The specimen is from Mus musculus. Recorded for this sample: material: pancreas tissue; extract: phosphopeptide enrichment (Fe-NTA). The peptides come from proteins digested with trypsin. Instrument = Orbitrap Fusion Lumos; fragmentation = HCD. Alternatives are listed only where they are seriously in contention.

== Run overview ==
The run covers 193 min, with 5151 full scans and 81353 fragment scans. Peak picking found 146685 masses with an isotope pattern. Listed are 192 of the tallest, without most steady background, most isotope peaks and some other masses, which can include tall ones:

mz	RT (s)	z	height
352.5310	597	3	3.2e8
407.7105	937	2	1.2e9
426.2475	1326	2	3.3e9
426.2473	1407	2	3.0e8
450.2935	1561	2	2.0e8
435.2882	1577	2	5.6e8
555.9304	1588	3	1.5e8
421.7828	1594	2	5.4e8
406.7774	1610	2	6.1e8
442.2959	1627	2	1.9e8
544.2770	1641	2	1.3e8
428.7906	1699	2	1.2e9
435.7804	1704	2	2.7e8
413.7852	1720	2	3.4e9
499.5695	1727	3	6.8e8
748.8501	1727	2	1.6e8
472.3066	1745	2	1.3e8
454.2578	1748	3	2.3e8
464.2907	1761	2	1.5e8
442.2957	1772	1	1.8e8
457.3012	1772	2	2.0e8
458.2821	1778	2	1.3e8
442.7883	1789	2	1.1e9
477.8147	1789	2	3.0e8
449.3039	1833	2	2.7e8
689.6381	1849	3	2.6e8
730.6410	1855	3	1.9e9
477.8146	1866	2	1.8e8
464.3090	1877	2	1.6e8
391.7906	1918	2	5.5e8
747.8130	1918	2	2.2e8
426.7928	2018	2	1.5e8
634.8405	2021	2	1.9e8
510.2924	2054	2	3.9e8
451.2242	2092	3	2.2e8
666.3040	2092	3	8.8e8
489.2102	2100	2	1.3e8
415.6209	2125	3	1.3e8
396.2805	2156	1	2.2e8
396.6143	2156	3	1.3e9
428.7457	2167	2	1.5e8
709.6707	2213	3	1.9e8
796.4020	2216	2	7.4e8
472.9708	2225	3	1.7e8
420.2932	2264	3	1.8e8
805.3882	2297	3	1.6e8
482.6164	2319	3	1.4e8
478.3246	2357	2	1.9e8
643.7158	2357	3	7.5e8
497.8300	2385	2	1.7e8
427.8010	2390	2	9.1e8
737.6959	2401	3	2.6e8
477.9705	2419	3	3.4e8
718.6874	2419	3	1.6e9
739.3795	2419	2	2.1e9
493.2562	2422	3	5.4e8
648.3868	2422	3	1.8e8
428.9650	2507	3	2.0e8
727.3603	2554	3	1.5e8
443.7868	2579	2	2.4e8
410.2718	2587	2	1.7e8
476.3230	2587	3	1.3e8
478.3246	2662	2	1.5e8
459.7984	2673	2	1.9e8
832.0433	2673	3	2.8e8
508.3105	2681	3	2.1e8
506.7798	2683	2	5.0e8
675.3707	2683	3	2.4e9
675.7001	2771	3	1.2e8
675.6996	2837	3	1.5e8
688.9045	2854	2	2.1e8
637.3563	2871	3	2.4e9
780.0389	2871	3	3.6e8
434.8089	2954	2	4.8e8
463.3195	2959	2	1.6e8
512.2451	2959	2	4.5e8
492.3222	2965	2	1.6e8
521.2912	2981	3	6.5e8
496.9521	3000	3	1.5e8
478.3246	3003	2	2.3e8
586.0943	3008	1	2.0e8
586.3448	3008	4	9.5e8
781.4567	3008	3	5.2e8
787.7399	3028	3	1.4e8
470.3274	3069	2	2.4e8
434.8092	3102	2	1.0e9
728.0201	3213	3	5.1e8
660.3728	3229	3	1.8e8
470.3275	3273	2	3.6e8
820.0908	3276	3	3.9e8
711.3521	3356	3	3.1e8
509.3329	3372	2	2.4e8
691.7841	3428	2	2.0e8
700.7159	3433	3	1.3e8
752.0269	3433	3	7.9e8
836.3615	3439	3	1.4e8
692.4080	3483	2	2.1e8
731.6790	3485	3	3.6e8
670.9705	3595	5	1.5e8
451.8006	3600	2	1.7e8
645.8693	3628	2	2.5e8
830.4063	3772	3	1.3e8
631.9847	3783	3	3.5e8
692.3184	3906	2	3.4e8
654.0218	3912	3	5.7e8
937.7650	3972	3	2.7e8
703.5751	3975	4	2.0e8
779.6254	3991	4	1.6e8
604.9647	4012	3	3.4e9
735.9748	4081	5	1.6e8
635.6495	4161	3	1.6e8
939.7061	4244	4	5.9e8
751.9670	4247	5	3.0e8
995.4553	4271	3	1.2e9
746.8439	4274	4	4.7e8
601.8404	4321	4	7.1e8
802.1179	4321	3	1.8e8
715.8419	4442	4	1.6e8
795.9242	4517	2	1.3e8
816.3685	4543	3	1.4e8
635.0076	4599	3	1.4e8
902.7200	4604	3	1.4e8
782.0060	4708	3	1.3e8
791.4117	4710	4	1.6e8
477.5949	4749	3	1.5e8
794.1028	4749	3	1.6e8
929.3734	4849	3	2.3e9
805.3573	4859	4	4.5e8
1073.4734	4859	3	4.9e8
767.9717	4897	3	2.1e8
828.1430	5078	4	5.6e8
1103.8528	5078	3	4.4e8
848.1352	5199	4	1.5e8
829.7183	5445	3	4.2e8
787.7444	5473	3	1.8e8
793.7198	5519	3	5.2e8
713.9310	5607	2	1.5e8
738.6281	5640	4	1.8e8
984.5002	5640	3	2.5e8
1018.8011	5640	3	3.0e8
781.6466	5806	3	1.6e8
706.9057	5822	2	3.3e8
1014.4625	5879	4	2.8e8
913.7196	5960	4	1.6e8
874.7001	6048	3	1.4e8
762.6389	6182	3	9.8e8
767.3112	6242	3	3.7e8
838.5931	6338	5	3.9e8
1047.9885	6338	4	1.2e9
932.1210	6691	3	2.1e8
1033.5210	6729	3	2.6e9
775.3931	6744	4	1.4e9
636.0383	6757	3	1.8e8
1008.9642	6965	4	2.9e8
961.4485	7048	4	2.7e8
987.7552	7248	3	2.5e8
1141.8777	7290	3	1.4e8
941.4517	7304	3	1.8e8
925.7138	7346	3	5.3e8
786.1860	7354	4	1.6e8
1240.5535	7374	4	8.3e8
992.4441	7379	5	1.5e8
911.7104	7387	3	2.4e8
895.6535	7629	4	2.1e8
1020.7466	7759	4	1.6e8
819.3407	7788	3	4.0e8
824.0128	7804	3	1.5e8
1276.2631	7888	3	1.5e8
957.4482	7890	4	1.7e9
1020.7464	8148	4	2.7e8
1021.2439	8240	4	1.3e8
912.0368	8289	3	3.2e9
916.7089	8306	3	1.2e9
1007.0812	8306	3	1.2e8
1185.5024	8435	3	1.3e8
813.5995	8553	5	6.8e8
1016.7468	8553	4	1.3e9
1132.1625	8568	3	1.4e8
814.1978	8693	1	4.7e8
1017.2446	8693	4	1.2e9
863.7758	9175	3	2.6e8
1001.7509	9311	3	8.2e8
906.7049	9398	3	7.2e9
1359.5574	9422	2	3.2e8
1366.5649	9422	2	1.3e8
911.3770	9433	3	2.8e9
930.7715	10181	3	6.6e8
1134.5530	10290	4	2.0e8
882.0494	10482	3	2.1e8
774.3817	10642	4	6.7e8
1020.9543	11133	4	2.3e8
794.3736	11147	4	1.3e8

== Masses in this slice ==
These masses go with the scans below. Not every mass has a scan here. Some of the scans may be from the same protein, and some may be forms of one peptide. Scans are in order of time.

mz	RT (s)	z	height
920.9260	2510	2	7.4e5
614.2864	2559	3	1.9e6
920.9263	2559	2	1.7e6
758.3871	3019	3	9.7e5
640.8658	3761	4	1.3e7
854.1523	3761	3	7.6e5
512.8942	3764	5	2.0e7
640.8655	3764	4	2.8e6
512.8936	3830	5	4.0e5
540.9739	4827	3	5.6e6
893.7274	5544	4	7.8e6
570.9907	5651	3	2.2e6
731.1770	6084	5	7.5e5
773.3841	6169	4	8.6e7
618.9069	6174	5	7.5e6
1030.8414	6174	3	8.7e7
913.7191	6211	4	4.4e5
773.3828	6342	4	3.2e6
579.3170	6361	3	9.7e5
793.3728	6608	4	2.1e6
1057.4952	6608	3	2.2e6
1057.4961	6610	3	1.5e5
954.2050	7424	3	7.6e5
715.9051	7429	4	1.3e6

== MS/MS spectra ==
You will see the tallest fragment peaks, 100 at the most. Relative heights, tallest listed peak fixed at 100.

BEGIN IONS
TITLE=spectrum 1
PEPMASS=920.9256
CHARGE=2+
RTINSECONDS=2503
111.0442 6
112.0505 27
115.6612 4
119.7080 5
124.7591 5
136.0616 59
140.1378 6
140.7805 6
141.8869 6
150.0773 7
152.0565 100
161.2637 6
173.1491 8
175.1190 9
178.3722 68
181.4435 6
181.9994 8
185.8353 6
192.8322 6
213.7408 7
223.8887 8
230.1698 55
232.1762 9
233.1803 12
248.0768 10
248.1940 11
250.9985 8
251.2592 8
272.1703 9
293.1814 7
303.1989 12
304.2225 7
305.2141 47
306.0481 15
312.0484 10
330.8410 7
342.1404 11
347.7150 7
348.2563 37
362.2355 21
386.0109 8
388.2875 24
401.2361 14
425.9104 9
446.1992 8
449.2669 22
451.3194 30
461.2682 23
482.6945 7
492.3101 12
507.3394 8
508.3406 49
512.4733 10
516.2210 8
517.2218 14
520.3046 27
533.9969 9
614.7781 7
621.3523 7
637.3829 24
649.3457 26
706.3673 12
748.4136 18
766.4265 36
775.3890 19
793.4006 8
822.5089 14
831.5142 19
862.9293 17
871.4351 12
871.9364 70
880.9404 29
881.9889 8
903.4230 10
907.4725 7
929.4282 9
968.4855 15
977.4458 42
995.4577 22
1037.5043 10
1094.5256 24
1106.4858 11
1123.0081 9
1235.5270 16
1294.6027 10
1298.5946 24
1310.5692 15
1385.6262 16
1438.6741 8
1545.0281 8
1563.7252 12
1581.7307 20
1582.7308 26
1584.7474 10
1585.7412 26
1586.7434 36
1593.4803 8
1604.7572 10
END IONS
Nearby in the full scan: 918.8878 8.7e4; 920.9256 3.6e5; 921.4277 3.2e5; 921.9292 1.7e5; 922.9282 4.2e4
Proposed sequence: (+304.21)-GSAEGS(+79.97)SDEEGK(+304.21)
Estimated confidence: medium, 75%
Lower-ranked matches: (+304.21)-GSAEGSS(+79.97)DEEGK(+304.21) - very low, 25%
The doubt is over which residue is modified.
Ions assigned for the first candidate:
  305.2141 tag ion
  362.2355 b1
  449.2669 b2
  451.3194 y1
  492.3101 a3
  508.3406 y2
  520.3046 b3
  621.3523 a4
  637.3829 y3
  649.3457 b4
  706.3673 b5
  748.4136 y4-H2O
  766.4265 y4
  775.3890 b6-H3PO4
  871.9364 prec-H3PO4^2
  968.4855 y6
  977.4458 b8-H3PO4
  1037.5043 y7-H3PO4
  1094.5256 y8-H3PO4
  1106.4858 b9-H3PO4
  1235.5270 b10-H3PO4
  1294.6027 y10-H3PO4

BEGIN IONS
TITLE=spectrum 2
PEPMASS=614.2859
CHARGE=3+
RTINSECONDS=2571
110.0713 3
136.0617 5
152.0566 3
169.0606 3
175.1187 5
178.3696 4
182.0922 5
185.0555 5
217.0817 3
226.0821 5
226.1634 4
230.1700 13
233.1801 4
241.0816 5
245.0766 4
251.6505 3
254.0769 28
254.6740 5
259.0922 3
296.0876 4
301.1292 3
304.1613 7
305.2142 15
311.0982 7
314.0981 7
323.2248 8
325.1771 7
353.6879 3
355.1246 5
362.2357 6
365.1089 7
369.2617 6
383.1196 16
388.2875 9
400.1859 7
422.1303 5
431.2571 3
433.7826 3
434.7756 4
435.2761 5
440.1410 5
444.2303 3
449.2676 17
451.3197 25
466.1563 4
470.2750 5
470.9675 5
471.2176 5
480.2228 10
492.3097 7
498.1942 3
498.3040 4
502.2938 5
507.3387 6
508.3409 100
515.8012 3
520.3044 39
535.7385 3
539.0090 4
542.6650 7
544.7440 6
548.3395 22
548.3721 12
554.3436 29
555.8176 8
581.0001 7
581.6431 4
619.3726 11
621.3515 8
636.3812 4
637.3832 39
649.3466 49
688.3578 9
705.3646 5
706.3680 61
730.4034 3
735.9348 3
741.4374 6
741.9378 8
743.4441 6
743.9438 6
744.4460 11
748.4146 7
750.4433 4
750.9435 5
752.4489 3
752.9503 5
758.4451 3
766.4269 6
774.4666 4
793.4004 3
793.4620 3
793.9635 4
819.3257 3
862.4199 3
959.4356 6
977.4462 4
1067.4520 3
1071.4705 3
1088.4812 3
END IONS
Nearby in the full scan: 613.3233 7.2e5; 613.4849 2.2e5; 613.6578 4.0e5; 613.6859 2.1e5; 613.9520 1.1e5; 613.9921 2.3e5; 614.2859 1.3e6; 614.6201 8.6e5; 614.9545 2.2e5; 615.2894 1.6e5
Proposed sequence: (+304.21)-GSAEGSS(+79.97)DEEGK(+304.21)
Estimated confidence: fairly high, 95%
Lower-ranked matches: -
Ions assigned:
  217.0817 int. DE-CO
  226.1634 y1^2
  241.0816 int. EE-H2O
  245.0766 int. DE
  254.6740 y2^2
  259.0922 int. EE
  305.2142 tag ion
  362.2357 b1
  431.2571 b2-H2O
  449.2676 b2
  451.3197 y1
  492.3097 a3
  502.2938 b3-H2O
  508.3409 y2
  520.3044 b3
  619.3726 y3-H2O
  621.3515 a4
  637.3832 y3
  649.3466 b4
  688.3578 b5-H2O
  706.3680 b5
  748.4146 y4-H2O
  766.4269 y4
  793.4004 b6
  862.4199 b7-H3PO4
  977.4462 b8-H3PO4

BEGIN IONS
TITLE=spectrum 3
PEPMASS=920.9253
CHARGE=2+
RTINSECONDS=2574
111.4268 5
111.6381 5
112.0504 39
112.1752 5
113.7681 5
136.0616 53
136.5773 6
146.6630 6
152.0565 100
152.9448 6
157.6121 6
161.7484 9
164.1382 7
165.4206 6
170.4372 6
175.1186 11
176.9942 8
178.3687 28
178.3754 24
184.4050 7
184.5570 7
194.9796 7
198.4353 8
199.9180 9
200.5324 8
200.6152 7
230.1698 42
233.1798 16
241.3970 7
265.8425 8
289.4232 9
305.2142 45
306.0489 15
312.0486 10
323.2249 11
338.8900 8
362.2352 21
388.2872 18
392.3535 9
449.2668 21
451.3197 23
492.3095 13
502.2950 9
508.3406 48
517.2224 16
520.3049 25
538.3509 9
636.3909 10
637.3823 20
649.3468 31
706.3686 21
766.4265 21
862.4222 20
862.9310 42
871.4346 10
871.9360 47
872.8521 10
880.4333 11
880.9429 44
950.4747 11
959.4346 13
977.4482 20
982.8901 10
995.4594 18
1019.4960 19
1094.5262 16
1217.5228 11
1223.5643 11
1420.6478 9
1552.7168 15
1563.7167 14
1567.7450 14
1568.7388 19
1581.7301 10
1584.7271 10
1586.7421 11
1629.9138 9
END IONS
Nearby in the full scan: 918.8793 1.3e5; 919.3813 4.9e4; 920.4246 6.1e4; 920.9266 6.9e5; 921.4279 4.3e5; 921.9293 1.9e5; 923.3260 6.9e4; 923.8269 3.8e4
The same neutral mass as scan 2, at another charge and at about the same time. The peaks in common include that scan's b2, b3, b4, b5, y1, y2, y3 and y4.
Proposed sequence: (+304.21)-GSAEGSS(+79.97)DEEGK(+304.21)
Estimated confidence: fairly high, 85%
Lower-ranked matches: (+304.21)-GSAEGS(+79.97)SDEEGK(+304.21) - very low, 15%
The doubt is over which residue is modified.
Ions assigned for the first candidate:
  305.2142 tag ion
  362.2352 b1
  449.2668 b2
  451.3197 y1
  492.3095 a3
  502.2950 b3-H2O
  508.3406 y2
  520.3049 b3
  637.3823 y3
  649.3468 b4
  706.3686 b5
  766.4265 y4
  862.4222 b7-H3PO4
  871.9360 prec-H3PO4^2
  950.4747 y6-H3PO4
  977.4482 b8-H3PO4
  1094.5262 y8-H3PO4
  1223.5643 y9-H3PO4

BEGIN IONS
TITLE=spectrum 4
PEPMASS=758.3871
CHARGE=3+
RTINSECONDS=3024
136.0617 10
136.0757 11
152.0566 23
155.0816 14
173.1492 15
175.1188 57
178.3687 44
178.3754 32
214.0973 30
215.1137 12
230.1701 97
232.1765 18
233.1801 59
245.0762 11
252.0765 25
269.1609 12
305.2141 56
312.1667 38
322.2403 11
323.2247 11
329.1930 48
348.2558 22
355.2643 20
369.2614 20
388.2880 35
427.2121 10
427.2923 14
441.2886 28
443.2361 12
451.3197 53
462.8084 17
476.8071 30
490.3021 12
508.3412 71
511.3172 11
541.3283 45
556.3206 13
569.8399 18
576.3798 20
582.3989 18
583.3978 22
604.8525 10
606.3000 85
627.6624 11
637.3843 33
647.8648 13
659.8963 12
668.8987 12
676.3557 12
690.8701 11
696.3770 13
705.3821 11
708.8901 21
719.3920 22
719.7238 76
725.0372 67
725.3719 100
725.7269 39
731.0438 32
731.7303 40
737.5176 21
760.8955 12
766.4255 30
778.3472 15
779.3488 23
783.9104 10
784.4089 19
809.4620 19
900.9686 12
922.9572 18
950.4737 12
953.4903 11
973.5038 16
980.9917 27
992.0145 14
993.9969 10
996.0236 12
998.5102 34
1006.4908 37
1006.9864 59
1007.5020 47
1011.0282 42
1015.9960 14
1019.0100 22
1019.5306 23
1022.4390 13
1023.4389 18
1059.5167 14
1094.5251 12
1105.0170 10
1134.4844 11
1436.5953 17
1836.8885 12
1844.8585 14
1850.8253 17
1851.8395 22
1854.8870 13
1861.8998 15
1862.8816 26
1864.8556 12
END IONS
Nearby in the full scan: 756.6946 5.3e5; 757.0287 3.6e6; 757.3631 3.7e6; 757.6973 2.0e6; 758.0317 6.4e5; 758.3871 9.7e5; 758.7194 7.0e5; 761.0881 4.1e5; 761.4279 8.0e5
Relative to scan 3, the neutral mass is about 432.30 Da heavier. Shared peaks include that scan's y1, y2, y3 and y4.
Proposed sequence: (+304.21)-K(+304.21)GSAEGSS(+79.97)DEEGK(+304.21)
Estimated confidence: fairly high, 85%
Lower-ranked matches: (+304.21)-K(+304.21)GSAEGS(+79.97)SDEEGK(+304.21) - very low, 10%
The doubt is over which residue is modified.
Ions assigned for the first candidate:
  305.2141 tag ion
  369.2614 b1^2
  441.2886 b3^2
  451.3197 y1
  476.8071 b4^2
  508.3412 y2
  541.3283 b5^2
  569.8399 b6^2
  637.3843 y3
  647.8648 b8-H3PO4^2
  705.3821 b9-H3PO4^2
  725.7269 prec-H3PO4^3
  737.5176 b1
  766.4255 y4
  950.4737 y6-H3PO4
  1094.5251 y8-H3PO4

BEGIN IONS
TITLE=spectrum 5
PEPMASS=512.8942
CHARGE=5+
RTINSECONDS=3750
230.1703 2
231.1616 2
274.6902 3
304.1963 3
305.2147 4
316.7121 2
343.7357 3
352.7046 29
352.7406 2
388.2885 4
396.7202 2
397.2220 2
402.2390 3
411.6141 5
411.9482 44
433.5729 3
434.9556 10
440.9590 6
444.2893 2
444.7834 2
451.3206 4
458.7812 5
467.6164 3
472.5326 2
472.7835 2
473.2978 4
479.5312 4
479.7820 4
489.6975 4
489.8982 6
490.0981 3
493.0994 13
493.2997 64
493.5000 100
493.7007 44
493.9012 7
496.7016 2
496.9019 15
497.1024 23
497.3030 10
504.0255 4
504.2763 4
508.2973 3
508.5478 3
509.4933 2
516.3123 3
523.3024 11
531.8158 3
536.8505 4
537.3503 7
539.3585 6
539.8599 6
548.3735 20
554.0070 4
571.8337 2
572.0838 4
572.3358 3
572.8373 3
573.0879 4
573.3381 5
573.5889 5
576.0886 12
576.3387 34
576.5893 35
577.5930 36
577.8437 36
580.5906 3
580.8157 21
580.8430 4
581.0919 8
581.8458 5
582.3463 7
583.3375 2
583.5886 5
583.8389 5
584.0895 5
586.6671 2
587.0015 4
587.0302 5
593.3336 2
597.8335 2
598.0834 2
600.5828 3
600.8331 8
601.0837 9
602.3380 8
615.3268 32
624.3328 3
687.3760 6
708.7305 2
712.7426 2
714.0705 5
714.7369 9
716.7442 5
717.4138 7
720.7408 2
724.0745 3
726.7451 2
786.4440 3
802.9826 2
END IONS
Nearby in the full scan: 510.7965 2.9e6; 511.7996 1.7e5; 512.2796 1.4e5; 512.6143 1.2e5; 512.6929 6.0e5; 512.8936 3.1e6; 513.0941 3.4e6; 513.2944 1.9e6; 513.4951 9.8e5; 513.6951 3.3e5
Proposed sequence: (+304.21)-RAGDVLEDS(+79.97)PK(+304.21)RPK(+304.21)
Estimated confidence: high, 99%
Lower-ranked matches: -
Ions assigned:
  231.1616 b1^2
  274.6902 y2^2
  305.2147 tag ion
  352.7046 b4^2
  352.7406 y3^2
  402.2390 b5^2
  411.9482 y5^3
  451.3206 y1
  458.7812 b6^2
  467.6164 y6^3
  493.2997 prec-H3PO4^5
  493.5000 prec-H3PO4^5 M+1
  493.7007 prec-H3PO4^5 M+2
  493.9012 prec-H3PO4^5 M+3
  509.4933 prec-NH3^5
  523.3024 b7^2
  548.3735 y2
  580.8157 b8^2
  586.6671 y9^3
  587.0015 y9^3 M+1
  615.3268 b9-H3PO4^2
  687.3760 b4-NH3
  786.4440 b5-NH3

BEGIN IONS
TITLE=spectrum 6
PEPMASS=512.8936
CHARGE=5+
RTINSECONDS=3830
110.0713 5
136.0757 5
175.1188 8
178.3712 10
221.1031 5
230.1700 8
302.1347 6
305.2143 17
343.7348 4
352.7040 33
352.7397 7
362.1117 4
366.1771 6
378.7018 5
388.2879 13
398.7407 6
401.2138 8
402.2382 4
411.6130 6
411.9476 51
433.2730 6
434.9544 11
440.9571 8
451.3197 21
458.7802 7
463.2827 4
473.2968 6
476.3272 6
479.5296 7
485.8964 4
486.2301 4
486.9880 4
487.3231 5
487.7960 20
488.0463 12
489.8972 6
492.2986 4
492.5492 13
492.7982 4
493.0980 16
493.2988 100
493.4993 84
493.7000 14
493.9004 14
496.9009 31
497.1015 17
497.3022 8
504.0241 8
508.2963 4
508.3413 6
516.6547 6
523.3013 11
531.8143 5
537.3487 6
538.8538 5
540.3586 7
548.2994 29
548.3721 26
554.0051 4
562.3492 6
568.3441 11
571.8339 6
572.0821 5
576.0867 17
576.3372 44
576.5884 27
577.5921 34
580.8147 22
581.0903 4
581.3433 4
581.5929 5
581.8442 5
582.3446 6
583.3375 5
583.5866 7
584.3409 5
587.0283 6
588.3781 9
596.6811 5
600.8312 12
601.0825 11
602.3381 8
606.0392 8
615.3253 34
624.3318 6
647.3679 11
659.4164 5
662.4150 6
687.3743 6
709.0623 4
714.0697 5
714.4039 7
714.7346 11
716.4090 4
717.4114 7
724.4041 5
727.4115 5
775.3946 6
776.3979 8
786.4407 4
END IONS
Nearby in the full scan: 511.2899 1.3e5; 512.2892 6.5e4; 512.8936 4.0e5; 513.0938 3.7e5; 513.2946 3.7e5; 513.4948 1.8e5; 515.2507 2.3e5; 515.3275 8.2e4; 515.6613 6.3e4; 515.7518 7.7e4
Same precursor as scan 5. Shared peaks include that scan's b5^2, b6^2, b7^2, b8^2, y1, y2, y3^2 and y5^3.
Proposed sequence: (+304.21)-RAGDVLEDS(+79.97)PK(+304.21)RPK(+304.21)
Estimated confidence: high, 99%
Lower-ranked matches: -
Ions assigned:
  305.2143 tag ion
  352.7040 b4^2
  352.7397 y3^2
  402.2382 b5^2
  411.9476 y5^3
  451.3197 y1
  458.7802 b6^2
  493.2988 prec-H3PO4^5
  493.4993 prec-H3PO4^5 M+1
  493.7000 prec-H3PO4^5 M+2
  493.9004 prec-H3PO4^5 M+3
  523.3013 b7^2
  548.3721 y2
  580.8147 b8^2
  615.3253 b9-H3PO4^2
  687.3743 b4-NH3
  786.4407 b5-NH3

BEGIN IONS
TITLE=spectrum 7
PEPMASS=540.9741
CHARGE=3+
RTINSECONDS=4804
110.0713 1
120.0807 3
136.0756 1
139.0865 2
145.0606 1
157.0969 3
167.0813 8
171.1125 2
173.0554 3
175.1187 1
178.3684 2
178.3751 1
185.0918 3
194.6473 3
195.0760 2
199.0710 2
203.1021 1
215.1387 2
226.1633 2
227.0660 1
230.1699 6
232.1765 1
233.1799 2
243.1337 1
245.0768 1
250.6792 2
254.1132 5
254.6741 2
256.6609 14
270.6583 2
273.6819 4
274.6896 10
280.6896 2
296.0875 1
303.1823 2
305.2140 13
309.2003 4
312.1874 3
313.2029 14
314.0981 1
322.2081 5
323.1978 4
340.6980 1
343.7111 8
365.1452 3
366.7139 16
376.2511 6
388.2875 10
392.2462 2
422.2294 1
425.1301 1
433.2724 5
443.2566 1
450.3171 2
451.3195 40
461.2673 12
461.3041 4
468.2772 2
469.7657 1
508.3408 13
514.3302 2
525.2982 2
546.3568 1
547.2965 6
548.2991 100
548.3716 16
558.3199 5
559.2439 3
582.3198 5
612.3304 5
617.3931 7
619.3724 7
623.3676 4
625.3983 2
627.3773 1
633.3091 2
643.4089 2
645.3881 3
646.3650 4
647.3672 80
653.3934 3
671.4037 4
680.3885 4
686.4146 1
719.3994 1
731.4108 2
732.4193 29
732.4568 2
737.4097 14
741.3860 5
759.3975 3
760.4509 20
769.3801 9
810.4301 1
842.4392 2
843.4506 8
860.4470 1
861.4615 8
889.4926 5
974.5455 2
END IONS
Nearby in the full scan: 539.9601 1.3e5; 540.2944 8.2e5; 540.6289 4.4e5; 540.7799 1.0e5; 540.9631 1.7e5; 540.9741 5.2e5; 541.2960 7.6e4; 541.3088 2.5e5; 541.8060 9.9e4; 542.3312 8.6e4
Against scan 5, this peptide measures about 939.53 Da lighter. Recurring here: scan 5's y1, y2 and y2^2.
Proposed sequence: (+304.21)-AGDVLEDS(-18.01)PK(+304.21)
Estimated confidence: fairly high, 90%
Lower-ranked matches: -
Ions assigned:
  139.0865 int. S(-18.01)P-CO
  145.0606 int. GD-CO
  167.0813 int. S(-18.01)P
  173.0554 int. GD
  215.1387 int. LE-CO
  226.1633 y1^2
  227.0660 int. ED-H2O
  243.1337 int. LE
  245.0768 int. ED
  274.6896 y2^2
  296.0875 int. EDS(-18.01)-H2O
  305.2140 tag ion
  309.2003 y3^2
  314.0981 int. EDS(-18.01)
  366.7139 y4^2
  376.2511 b1
  422.2294 y5-H2O^2
  433.2724 b2
  451.3195 y1
  548.2991 b3
  548.3716 y2
  617.3931 y3
  619.3724 a4
  647.3672 b4
  732.4193 y4
  732.4568 a5
  760.4509 b5
  843.4506 y5-H2O
  861.4615 y5
  889.4926 b6
  974.5455 y6

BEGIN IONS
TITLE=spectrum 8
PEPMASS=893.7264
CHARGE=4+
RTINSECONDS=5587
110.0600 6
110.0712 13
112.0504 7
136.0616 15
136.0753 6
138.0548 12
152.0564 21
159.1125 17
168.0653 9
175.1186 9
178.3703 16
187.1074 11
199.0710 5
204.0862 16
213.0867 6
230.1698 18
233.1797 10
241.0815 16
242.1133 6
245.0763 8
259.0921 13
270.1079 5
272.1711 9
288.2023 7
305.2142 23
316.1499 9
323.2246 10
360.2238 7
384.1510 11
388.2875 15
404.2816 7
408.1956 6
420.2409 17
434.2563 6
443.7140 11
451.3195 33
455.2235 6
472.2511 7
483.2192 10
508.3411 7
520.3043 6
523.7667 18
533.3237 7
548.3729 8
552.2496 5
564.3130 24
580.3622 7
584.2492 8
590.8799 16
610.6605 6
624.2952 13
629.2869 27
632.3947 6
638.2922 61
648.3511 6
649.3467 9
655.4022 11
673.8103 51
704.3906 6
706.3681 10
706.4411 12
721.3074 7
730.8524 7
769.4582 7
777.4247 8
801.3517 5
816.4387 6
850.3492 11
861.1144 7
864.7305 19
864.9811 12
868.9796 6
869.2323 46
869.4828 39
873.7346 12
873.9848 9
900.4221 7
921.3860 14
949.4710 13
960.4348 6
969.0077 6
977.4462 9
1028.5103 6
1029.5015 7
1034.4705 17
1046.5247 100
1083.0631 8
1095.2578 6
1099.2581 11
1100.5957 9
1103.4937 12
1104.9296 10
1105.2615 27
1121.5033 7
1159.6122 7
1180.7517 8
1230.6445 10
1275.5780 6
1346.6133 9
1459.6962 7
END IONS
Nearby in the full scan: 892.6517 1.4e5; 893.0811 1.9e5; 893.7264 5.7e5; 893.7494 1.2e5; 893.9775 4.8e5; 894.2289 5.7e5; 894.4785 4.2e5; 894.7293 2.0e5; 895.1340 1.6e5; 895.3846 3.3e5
Proposed sequence: (+304.21)-GSAEGS(+79.97)SDEEGK(+304.21)LVIDEPAK(+304.21)EK(+304.21)
Estimated confidence: low, 50%
Lower-ranked matches: (+304.21)-GSAEGSS(+79.97)DEEGK(+304.21)LVIDEPAK(+304.21)EK(+304.21) - low, 40%
The doubt is over which residue is modified.
Ions assigned for the first candidate:
  305.2142 tag ion
  451.3195 y1
  520.3043 b3
  580.3622 y2
  590.8799 y5^2
  649.3467 b4
  655.4022 y6^2
  706.3681 b5
  769.4582 y8^2
  869.2323 prec-H3PO4^4
  869.4828 prec-H3PO4^4 M+1
  969.0077 b14-H3PO4^2
  977.4462 b8-H3PO4
  1083.0631 b16-H3PO4^2
  1180.7517 y5

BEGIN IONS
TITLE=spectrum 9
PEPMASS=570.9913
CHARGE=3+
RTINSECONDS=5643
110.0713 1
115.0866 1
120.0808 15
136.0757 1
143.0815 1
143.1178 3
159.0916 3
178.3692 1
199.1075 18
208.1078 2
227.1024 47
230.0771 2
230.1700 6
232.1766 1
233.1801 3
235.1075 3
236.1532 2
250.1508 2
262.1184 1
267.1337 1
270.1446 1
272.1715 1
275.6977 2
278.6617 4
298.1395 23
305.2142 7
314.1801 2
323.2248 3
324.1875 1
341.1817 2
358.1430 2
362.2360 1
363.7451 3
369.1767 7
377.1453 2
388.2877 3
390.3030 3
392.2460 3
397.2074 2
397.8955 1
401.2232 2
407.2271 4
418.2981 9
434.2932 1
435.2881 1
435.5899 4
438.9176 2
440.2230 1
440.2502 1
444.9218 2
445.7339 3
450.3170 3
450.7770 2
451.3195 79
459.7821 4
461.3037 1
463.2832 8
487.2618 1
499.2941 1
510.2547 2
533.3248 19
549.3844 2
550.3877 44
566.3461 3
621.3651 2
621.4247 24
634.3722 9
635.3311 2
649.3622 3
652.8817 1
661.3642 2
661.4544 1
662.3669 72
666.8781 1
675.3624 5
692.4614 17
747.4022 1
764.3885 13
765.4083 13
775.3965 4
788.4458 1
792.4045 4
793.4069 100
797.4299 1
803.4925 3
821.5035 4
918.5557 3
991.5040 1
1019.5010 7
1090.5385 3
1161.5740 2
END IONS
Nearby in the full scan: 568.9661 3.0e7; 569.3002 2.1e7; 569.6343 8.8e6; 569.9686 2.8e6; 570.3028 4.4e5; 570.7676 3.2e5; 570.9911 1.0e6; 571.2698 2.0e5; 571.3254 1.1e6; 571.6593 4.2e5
Proposed sequence: (+304.21)-IDEMPEAAVK(+304.21)
Estimated confidence: high, 99%
Lower-ranked matches: -
Ions assigned:
  115.0866 int. AA-CO
  143.0815 int. AA
  199.1075 int. PE-CO
  227.1024 int. PE
  275.6977 y2^2
  298.1395 int. PEA
  305.2142 tag ion
  358.1430 int. EMP
  369.1767 int. PEAA
  390.3030 a1
  418.2981 b1
  434.2932 y1-NH3
  450.7770 y6-H2O^2
  451.3195 y1
  459.7821 y6^2
  533.3248 b2
  550.3877 y2
  621.4247 y3
  634.3722 a3
  662.3669 b3
  692.4614 y4
  765.4083 a4
  775.3965 b4-H2O
  793.4069 b4
  803.4925 y5-H2O
  821.5035 y5
  918.5557 y6
  991.5040 a6
  1019.5010 b6
  1090.5385 b7
  1161.5740 b8

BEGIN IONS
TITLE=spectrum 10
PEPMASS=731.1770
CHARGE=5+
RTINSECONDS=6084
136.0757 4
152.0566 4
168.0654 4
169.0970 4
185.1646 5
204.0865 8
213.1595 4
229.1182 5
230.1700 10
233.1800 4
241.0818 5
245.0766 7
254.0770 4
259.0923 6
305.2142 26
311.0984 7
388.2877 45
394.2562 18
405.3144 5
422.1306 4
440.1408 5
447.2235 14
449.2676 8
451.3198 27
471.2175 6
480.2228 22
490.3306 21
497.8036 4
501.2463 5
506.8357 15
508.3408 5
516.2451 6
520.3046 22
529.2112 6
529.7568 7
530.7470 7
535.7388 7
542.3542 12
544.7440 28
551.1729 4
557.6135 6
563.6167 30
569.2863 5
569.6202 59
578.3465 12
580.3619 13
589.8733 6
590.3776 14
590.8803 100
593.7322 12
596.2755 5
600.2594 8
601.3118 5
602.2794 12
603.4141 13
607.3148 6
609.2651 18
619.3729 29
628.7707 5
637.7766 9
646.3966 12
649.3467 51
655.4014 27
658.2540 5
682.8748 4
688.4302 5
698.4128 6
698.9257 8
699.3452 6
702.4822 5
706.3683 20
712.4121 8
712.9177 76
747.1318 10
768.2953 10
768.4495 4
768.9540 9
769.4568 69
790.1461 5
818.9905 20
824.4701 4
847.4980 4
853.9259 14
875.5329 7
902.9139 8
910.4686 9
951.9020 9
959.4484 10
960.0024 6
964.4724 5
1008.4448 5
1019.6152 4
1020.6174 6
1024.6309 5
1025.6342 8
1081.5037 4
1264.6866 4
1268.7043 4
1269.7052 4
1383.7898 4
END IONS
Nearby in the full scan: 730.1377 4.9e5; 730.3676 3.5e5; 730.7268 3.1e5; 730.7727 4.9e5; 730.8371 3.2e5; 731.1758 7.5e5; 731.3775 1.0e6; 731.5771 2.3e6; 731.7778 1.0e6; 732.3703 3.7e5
Compared with scan 3, the neutral mass is about 1811.01 Da heavier. Recurring here: scan 3's b2, b3, b4, b5 and y1.
Proposed sequence: (+304.21)-GSAEGS(+79.97)S(+79.97)DEEGK(+304.21)LVIDEPAK(+304.21)EK(+304.21)
Estimated confidence: high, 99%
Lower-ranked matches: -
Ions assigned:
  169.0970 int. PA
  185.1646 int. LV-CO
  213.1595 int. LV
  229.1182 int. ID
  241.0818 int. EE-H2O
  245.0766 int. DE
  259.0923 int. EE
  305.2142 tag ion
  394.2562 y5^3
  449.2676 b2
  451.3198 y1
  490.3306 int. GK(+304.21)
  506.8357 y3^2
  520.3046 b3
  542.3542 y4^2
  580.3619 y2
  590.8803 y5^2
  603.4141 int. GK(+304.21)L
  619.3729 int. EGK(+304.21)
  646.3966 y6-H2O^2
  649.3467 b4
  655.4014 y6^2
  702.4822 int. GK(+304.21)LV
  706.3683 b5
  712.9177 y7^2
  747.1318 y12^3
  769.4568 y8^2
  790.1461 y13^3
  818.9905 y9^2
  875.5329 y10^2
  902.9139 b12-H3PO4^2
  951.9020 b12^2
  959.4484 b13-H3PO4^2
  1008.4448 b13^2

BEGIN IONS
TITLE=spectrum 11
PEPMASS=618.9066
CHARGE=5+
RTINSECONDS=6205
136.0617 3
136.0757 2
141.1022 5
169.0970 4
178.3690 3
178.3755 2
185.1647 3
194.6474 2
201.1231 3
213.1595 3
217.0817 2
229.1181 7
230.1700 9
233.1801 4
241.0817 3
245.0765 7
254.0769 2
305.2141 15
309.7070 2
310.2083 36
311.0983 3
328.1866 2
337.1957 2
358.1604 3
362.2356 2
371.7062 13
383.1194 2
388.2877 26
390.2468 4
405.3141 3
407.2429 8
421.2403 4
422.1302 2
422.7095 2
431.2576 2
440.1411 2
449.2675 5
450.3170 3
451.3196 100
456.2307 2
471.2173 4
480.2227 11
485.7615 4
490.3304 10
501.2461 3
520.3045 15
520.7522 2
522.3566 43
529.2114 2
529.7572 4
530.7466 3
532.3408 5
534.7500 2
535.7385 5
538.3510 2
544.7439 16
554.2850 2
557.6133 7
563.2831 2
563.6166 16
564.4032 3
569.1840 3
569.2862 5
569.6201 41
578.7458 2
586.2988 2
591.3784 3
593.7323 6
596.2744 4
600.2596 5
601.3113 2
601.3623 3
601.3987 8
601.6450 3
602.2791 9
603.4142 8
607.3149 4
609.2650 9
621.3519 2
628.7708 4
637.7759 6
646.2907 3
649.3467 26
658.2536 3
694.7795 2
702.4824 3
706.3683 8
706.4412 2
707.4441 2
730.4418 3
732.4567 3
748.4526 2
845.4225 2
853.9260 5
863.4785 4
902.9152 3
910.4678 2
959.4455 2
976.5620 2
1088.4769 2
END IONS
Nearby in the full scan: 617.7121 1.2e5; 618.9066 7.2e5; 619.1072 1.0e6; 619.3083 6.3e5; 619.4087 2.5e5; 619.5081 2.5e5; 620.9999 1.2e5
Compared with scan 10, the neutral mass is about 561.35 Da lighter. Recurring here: that scan's b2, b3, b4, b5 and y1. Moved by the same mass, divided by the ion's charge: that scan's y5^2 to 310.2083 (y3^2 here).
Proposed sequence: (+304.21)-GSAEGS(+79.97)S(+79.97)DEEGK(+304.21)LVIDEPAK(+304.21)
Estimated confidence: high, 99%
Lower-ranked matches: -
Ions assigned:
  305.2141 tag ion
  310.2083 y3^2
  328.1866 int. VID
  358.1604 int. IDE
  362.2356 b1
  431.2576 b2-H2O
  449.2675 b2
  451.3196 y1
  520.3045 b3
  522.3566 y2
  601.3987 y3-H2O
  603.4142 int. GK(+304.21)L
  621.3519 a4
  649.3467 b4
  702.4824 int. GK(+304.21)LV
  706.3683 b5
  730.4418 y4-H2O
  732.4567 int. EGK(+304.21)L
  748.4526 y4
  863.4785 y5
  902.9152 b12-H3PO4^2
  976.5620 y6

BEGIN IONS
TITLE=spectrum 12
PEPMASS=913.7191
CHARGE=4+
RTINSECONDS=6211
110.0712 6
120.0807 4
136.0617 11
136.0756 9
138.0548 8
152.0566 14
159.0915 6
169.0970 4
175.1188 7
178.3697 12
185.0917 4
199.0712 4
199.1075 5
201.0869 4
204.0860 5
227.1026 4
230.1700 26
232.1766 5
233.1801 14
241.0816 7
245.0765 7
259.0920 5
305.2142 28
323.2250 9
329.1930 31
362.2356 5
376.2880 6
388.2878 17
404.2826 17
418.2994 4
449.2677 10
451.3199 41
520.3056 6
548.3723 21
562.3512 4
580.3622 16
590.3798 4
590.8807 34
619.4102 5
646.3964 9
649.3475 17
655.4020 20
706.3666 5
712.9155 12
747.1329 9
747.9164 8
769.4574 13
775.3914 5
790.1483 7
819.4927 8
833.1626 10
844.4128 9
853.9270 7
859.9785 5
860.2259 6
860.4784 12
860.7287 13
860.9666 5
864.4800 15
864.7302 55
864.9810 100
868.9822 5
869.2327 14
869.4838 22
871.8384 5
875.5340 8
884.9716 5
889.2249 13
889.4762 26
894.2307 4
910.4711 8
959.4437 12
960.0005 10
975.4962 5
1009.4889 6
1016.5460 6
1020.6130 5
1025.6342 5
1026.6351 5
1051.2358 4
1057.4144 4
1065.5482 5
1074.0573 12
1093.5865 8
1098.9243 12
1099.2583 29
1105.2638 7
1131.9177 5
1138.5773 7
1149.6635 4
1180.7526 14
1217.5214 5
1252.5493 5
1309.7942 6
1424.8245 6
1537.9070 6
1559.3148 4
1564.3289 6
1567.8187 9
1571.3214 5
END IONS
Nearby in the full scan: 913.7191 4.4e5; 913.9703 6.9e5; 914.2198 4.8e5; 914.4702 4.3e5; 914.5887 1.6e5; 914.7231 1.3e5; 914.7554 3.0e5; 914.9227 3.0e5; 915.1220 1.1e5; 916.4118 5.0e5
Same neutral mass as scan 10, in a different charge state, but 2 min later. The peaks in common include scan 10's y2, y5^2, y6^2, y7^2, y8^2, y10^2, y12^3 and y13^3.
Proposed sequence: (+304.21)-GSAEGS(+79.97)S(+79.97)DEEGK(+304.21)LVIDEPAK(+304.21)EK(+304.21)
Estimated confidence: high, 99%
Lower-ranked matches: -
Ions assigned:
  305.2142 tag ion
  362.2356 b1
  449.2677 b2
  451.3199 y1
  520.3056 b3
  562.3512 y2-H2O
  580.3622 y2
  590.8807 y5^2
  646.3964 y6-H2O^2
  649.3475 b4
  655.4020 y6^2
  706.3666 b5
  712.9155 y7^2
  747.1329 y12^3
  769.4574 y8^2
  775.3914 b6-H3PO4
  790.1483 y13^3
  833.1626 y14^3
  875.5340 y10^2
  889.2249 prec-H3PO4^4
  889.4762 prec-H3PO4^4 M+1
  1057.4144 b8-H3PO4
  1180.7526 y5
  1309.7942 y6
  1424.8245 y7
  1537.9070 y8

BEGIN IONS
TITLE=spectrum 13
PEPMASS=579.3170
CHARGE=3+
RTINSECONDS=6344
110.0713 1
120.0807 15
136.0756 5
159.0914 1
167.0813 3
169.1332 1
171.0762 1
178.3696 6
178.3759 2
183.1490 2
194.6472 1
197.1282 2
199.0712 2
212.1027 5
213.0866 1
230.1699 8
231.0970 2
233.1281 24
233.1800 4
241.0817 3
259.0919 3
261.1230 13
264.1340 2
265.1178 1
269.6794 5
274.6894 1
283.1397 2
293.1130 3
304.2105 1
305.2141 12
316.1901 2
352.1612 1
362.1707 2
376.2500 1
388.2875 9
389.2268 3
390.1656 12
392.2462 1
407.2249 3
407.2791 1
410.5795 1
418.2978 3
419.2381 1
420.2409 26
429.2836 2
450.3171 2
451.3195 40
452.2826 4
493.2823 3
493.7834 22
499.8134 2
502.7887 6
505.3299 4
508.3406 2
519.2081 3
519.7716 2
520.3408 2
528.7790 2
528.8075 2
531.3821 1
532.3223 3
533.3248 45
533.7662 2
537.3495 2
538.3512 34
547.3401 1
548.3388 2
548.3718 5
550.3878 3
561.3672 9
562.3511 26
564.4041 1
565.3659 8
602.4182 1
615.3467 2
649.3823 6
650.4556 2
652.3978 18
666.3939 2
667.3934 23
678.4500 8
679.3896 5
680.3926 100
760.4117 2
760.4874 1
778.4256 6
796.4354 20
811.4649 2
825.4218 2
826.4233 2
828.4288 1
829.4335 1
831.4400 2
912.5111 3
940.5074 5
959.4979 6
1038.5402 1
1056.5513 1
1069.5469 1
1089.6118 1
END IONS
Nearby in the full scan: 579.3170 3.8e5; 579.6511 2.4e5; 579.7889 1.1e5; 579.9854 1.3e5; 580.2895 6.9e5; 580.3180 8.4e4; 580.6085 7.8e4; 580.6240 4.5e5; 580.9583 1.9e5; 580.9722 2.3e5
Proposed sequence: (+304.21)-DLFPYEESK(+304.21)
Estimated confidence: high, 99%
Lower-ranked matches: -
Ions assigned:
  120.0807 immonium F
  136.0756 immonium Y
  231.0970 int. EE-CO
  233.1281 int. PY-CO
  241.0817 int. EE-H2O
  259.0919 int. EE
  261.1230 int. PY
  265.1178 int. YE-CO
  269.6794 y2^2
  293.1130 int. YE
  305.2141 tag ion
  390.1656 int. PYE
  392.2462 a1
  420.2409 b1
  451.3195 y1
  505.3299 a2
  519.2081 int. PYEE
  519.7716 y6-H2O^2
  520.3408 y2-H2O
  528.7790 y6^2
  533.3248 b2
  538.3512 y2
  649.3823 y3-H2O
  652.3978 a3
  667.3934 y3
  680.3926 b3
  778.4256 y4-H2O
  796.4354 y4
  912.5111 a5
  940.5074 b5
  959.4979 y5
  1038.5402 y6-H2O
  1056.5513 y6
  1069.5469 b6

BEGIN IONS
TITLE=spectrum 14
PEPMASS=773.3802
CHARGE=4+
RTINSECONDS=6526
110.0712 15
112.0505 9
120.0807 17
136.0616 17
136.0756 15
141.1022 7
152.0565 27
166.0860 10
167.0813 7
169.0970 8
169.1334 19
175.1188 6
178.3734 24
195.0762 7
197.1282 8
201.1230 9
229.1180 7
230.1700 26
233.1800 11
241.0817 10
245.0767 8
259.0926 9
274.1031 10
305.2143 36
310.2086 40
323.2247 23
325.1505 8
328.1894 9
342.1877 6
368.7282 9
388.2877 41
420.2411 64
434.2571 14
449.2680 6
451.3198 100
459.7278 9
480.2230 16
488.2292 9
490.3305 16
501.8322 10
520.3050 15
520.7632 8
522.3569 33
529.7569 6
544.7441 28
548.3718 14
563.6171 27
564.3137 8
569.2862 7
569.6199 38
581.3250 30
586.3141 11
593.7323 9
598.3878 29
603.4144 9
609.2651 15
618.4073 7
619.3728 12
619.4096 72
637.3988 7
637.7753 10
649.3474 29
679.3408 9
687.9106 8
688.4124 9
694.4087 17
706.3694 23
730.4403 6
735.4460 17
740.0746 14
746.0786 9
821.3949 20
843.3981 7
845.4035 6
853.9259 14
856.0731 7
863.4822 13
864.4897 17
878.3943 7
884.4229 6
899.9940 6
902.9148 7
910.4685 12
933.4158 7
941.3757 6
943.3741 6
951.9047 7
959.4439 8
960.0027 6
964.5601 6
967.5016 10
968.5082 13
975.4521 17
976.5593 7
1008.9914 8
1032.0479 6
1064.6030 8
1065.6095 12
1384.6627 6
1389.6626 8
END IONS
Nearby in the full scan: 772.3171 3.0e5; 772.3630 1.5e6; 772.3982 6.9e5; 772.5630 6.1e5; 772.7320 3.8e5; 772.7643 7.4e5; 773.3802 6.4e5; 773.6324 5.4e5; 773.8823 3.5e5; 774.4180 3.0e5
The same neutral mass as scan 11, at another charge, but 5 min later. Shared peaks include scan 11's b3, b4, b5, y1, y2, y3^2, y5 and y6.
Proposed sequence: (+304.21)-GSAEGS(+79.97)S(+79.97)DEEGK(+304.21)LVIDEPAK(+304.21)
Estimated confidence: high, 99%
Lower-ranked matches: -
Ions assigned:
  305.2143 tag ion
  310.2086 y3^2
  328.1894 int. VID
  449.2680 b2
  451.3198 y1
  520.3050 b3
  522.3569 y2
  603.4144 int. GK(+304.21)L
  619.3728 int. EGK(+304.21)
  619.4096 y3
  649.3474 b4
  706.3694 b5
  730.4403 y4-H2O
  863.4822 y5
  902.9148 b12-H3PO4^2
  951.9047 b12^2
  976.5593 y6
  1008.9914 b14-H3PO4^2

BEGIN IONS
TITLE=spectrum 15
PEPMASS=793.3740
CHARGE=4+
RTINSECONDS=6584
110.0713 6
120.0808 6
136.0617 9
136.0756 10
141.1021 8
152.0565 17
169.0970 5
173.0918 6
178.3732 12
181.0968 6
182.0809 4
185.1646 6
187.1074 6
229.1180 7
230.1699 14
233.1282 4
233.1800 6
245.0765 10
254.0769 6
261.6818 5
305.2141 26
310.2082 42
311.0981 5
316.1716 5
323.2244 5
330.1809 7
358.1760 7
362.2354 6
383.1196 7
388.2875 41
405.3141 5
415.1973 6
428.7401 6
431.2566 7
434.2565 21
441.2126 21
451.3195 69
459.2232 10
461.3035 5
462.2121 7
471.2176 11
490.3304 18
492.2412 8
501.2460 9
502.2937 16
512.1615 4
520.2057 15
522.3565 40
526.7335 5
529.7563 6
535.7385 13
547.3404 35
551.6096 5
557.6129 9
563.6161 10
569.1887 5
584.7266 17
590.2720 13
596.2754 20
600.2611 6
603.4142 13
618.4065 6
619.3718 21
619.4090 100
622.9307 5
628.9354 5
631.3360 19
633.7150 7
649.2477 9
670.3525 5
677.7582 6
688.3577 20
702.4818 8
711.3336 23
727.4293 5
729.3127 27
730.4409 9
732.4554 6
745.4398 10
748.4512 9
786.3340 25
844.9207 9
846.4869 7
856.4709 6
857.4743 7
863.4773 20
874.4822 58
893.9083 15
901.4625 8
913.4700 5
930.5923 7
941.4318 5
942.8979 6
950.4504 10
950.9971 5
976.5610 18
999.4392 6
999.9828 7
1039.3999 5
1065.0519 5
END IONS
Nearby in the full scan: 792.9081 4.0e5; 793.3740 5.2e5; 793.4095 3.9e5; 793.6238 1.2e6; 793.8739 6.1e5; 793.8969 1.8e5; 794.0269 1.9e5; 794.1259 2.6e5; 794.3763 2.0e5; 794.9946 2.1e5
Compared with scan 11, this peptide measures about 79.97 Da heavier. The peaks in common include that scan's b1, y1, y2, y3^2, y4, y5 and y6. Moved by the same mass: that scan's b4 to 729.3127, b5 to 786.3340.
Proposed sequence: (+304.21)-GS(+79.97)AEGS(+79.97)S(+79.97)DEEGK(+304.21)LVIDEPAK(+304.21)
Estimated confidence: high, 98%
Lower-ranked matches: -
Ions assigned:
  261.6818 y2^2
  305.2141 tag ion
  310.2082 y3^2
  362.2354 b1
  431.2566 b2-H3PO4
  451.3195 y1
  502.2937 b3-H3PO4
  522.3565 y2
  603.4142 int. GK(+304.21)L
  619.3718 int. EGK(+304.21)
  619.4090 y3
  631.3360 b4-H3PO4
  688.3577 b5-H3PO4
  702.4818 int. GK(+304.21)LV
  729.3127 b4
  730.4409 y4-H2O
  732.4554 int. EGK(+304.21)L
  748.4512 y4
  786.3340 b5
  863.4773 y5
  942.8979 b12-H3PO4^2
  976.5610 y6
  999.4392 b13-H3PO4^2

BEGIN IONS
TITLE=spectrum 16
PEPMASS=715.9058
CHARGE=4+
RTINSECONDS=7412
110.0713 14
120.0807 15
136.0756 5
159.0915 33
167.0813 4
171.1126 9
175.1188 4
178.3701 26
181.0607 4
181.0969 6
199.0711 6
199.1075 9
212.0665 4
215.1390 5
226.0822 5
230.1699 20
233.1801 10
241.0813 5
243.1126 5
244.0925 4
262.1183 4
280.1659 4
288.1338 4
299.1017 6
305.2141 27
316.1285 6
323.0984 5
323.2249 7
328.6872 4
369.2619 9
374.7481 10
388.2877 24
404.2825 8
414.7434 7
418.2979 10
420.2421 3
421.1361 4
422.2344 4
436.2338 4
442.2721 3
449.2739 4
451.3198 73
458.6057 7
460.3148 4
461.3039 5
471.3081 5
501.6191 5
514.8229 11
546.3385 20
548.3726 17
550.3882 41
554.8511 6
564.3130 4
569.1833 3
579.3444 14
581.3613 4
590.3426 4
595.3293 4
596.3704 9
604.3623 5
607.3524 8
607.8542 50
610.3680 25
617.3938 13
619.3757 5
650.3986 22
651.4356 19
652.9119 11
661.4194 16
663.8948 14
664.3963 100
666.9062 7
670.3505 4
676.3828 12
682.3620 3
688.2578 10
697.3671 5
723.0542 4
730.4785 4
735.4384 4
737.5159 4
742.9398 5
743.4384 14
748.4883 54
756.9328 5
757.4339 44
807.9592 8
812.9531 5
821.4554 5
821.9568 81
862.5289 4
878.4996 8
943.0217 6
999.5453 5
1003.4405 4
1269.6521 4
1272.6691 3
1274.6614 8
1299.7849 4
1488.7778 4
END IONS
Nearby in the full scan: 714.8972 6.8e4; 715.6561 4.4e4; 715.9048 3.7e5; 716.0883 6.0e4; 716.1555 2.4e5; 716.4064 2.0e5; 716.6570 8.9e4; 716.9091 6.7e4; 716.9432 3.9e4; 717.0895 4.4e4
Proposed sequence: (+304.21)-K(+304.21)GFSEGLWEIENNPTVK(+304.21)
Estimated confidence: high, 99%
Lower-ranked matches: -
Ions assigned:
  120.0807 immonium F
  159.0915 immonium W
  171.1126 int. GL
  181.0969 int. PT-H2O
  199.1075 int. PT
  226.0822 int. EN-H2O
  244.0925 int. EN
  288.1338 int. WE-CO
  305.2141 tag ion
  316.1285 int. WE
  369.2619 b1^2
  374.7481 y4^2
  451.3198 y1
  471.3081 b3^2
  514.8229 b4^2
  550.3882 y2
  579.3444 b5^2
  607.8542 b6^2
  651.4356 y3
  664.3963 b7^2
  730.4785 y4-H2O
  737.5159 b1
  748.4883 y4
  757.4339 b8^2
  812.9531 b9-H2O^2
  821.9568 b9^2
  862.5289 y5
  878.4996 b10^2
  943.0217 b11^2

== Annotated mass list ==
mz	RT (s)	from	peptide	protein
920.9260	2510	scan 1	(+304.21)-GSAEGS(+79.97)SDEEGK(+304.21) (site uncertain)	Hdgf
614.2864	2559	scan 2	(+304.21)-GSAEGSS(+79.97)DEEGK(+304.21)	Hdgf
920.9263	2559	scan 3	(+304.21)-GSAEGSS(+79.97)DEEGK(+304.21) (site uncertain)	Hdgf
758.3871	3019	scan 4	(+304.21)-K(+304.21)GSAEGSS(+79.97)DEEGK(+304.21) (site uncertain)	Hdgf
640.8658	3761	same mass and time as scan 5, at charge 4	(+304.21)-RAGDVLEDS(+79.97)PK(+304.21)RPK(+304.21)	Hdgf
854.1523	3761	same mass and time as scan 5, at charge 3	(+304.21)-RAGDVLEDS(+79.97)PK(+304.21)RPK(+304.21)	Hdgf
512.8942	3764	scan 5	(+304.21)-RAGDVLEDS(+79.97)PK(+304.21)RPK(+304.21)	Hdgf
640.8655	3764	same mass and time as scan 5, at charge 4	(+304.21)-RAGDVLEDS(+79.97)PK(+304.21)RPK(+304.21)	Hdgf
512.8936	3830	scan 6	(+304.21)-RAGDVLEDS(+79.97)PK(+304.21)RPK(+304.21)	Hdgf
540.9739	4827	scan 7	(+304.21)-AGDVLEDS(-18.01)PK(+304.21)	Hdgf
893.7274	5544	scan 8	(+304.21)-GSAEGS(+79.97)SDEEGK(+304.21)LVIDEPAK(+304.21)EK(+304.21) (site uncertain)	Hdgf
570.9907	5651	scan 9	(+304.21)-IDEMPEAAVK(+304.21)	Hdgf
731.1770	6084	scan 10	(+304.21)-GSAEGS(+79.97)S(+79.97)DEEGK(+304.21)LVIDEPAK(+304.21)EK(+304.21)	Hdgf
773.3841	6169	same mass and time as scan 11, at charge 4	(+304.21)-GSAEGS(+79.97)S(+79.97)DEEGK(+304.21)LVIDEPAK(+304.21)	Hdgf
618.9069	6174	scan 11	(+304.21)-GSAEGS(+79.97)S(+79.97)DEEGK(+304.21)LVIDEPAK(+304.21)	Hdgf
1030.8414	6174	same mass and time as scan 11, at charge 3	(+304.21)-GSAEGS(+79.97)S(+79.97)DEEGK(+304.21)LVIDEPAK(+304.21)	Hdgf
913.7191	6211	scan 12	(+304.21)-GSAEGS(+79.97)S(+79.97)DEEGK(+304.21)LVIDEPAK(+304.21)EK(+304.21)	Hdgf
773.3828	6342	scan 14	(+304.21)-GSAEGS(+79.97)S(+79.97)DEEGK(+304.21)LVIDEPAK(+304.21)	Hdgf
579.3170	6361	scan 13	(+304.21)-DLFPYEESK(+304.21)	Hdgf
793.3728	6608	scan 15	(+304.21)-GS(+79.97)AEGS(+79.97)S(+79.97)DEEGK(+304.21)LVIDEPAK(+304.21)	Hdgf
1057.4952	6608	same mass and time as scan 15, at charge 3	(+304.21)-GS(+79.97)AEGS(+79.97)S(+79.97)DEEGK(+304.21)LVIDEPAK(+304.21)	Hdgf
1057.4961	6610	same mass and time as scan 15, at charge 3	(+304.21)-GS(+79.97)AEGS(+79.97)S(+79.97)DEEGK(+304.21)LVIDEPAK(+304.21)	Hdgf
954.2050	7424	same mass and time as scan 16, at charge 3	(+304.21)-K(+304.21)GFSEGLWEIENNPTVK(+304.21)	Hdgf
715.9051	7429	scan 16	(+304.21)-K(+304.21)GFSEGLWEIENNPTVK(+304.21)	Hdgf

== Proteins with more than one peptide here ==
- Scans 1, 2, 3, 4, 5, 6, 7, 8, 9, 10, 11, 12, 13, 14, 15 and 16: 9 peptides of Hepatoma-derived growth factor (Hdgf, P51859). These scans cover residues 30-39, 62-70, 80-96, 126-148 and 157-170 of its 237 residues.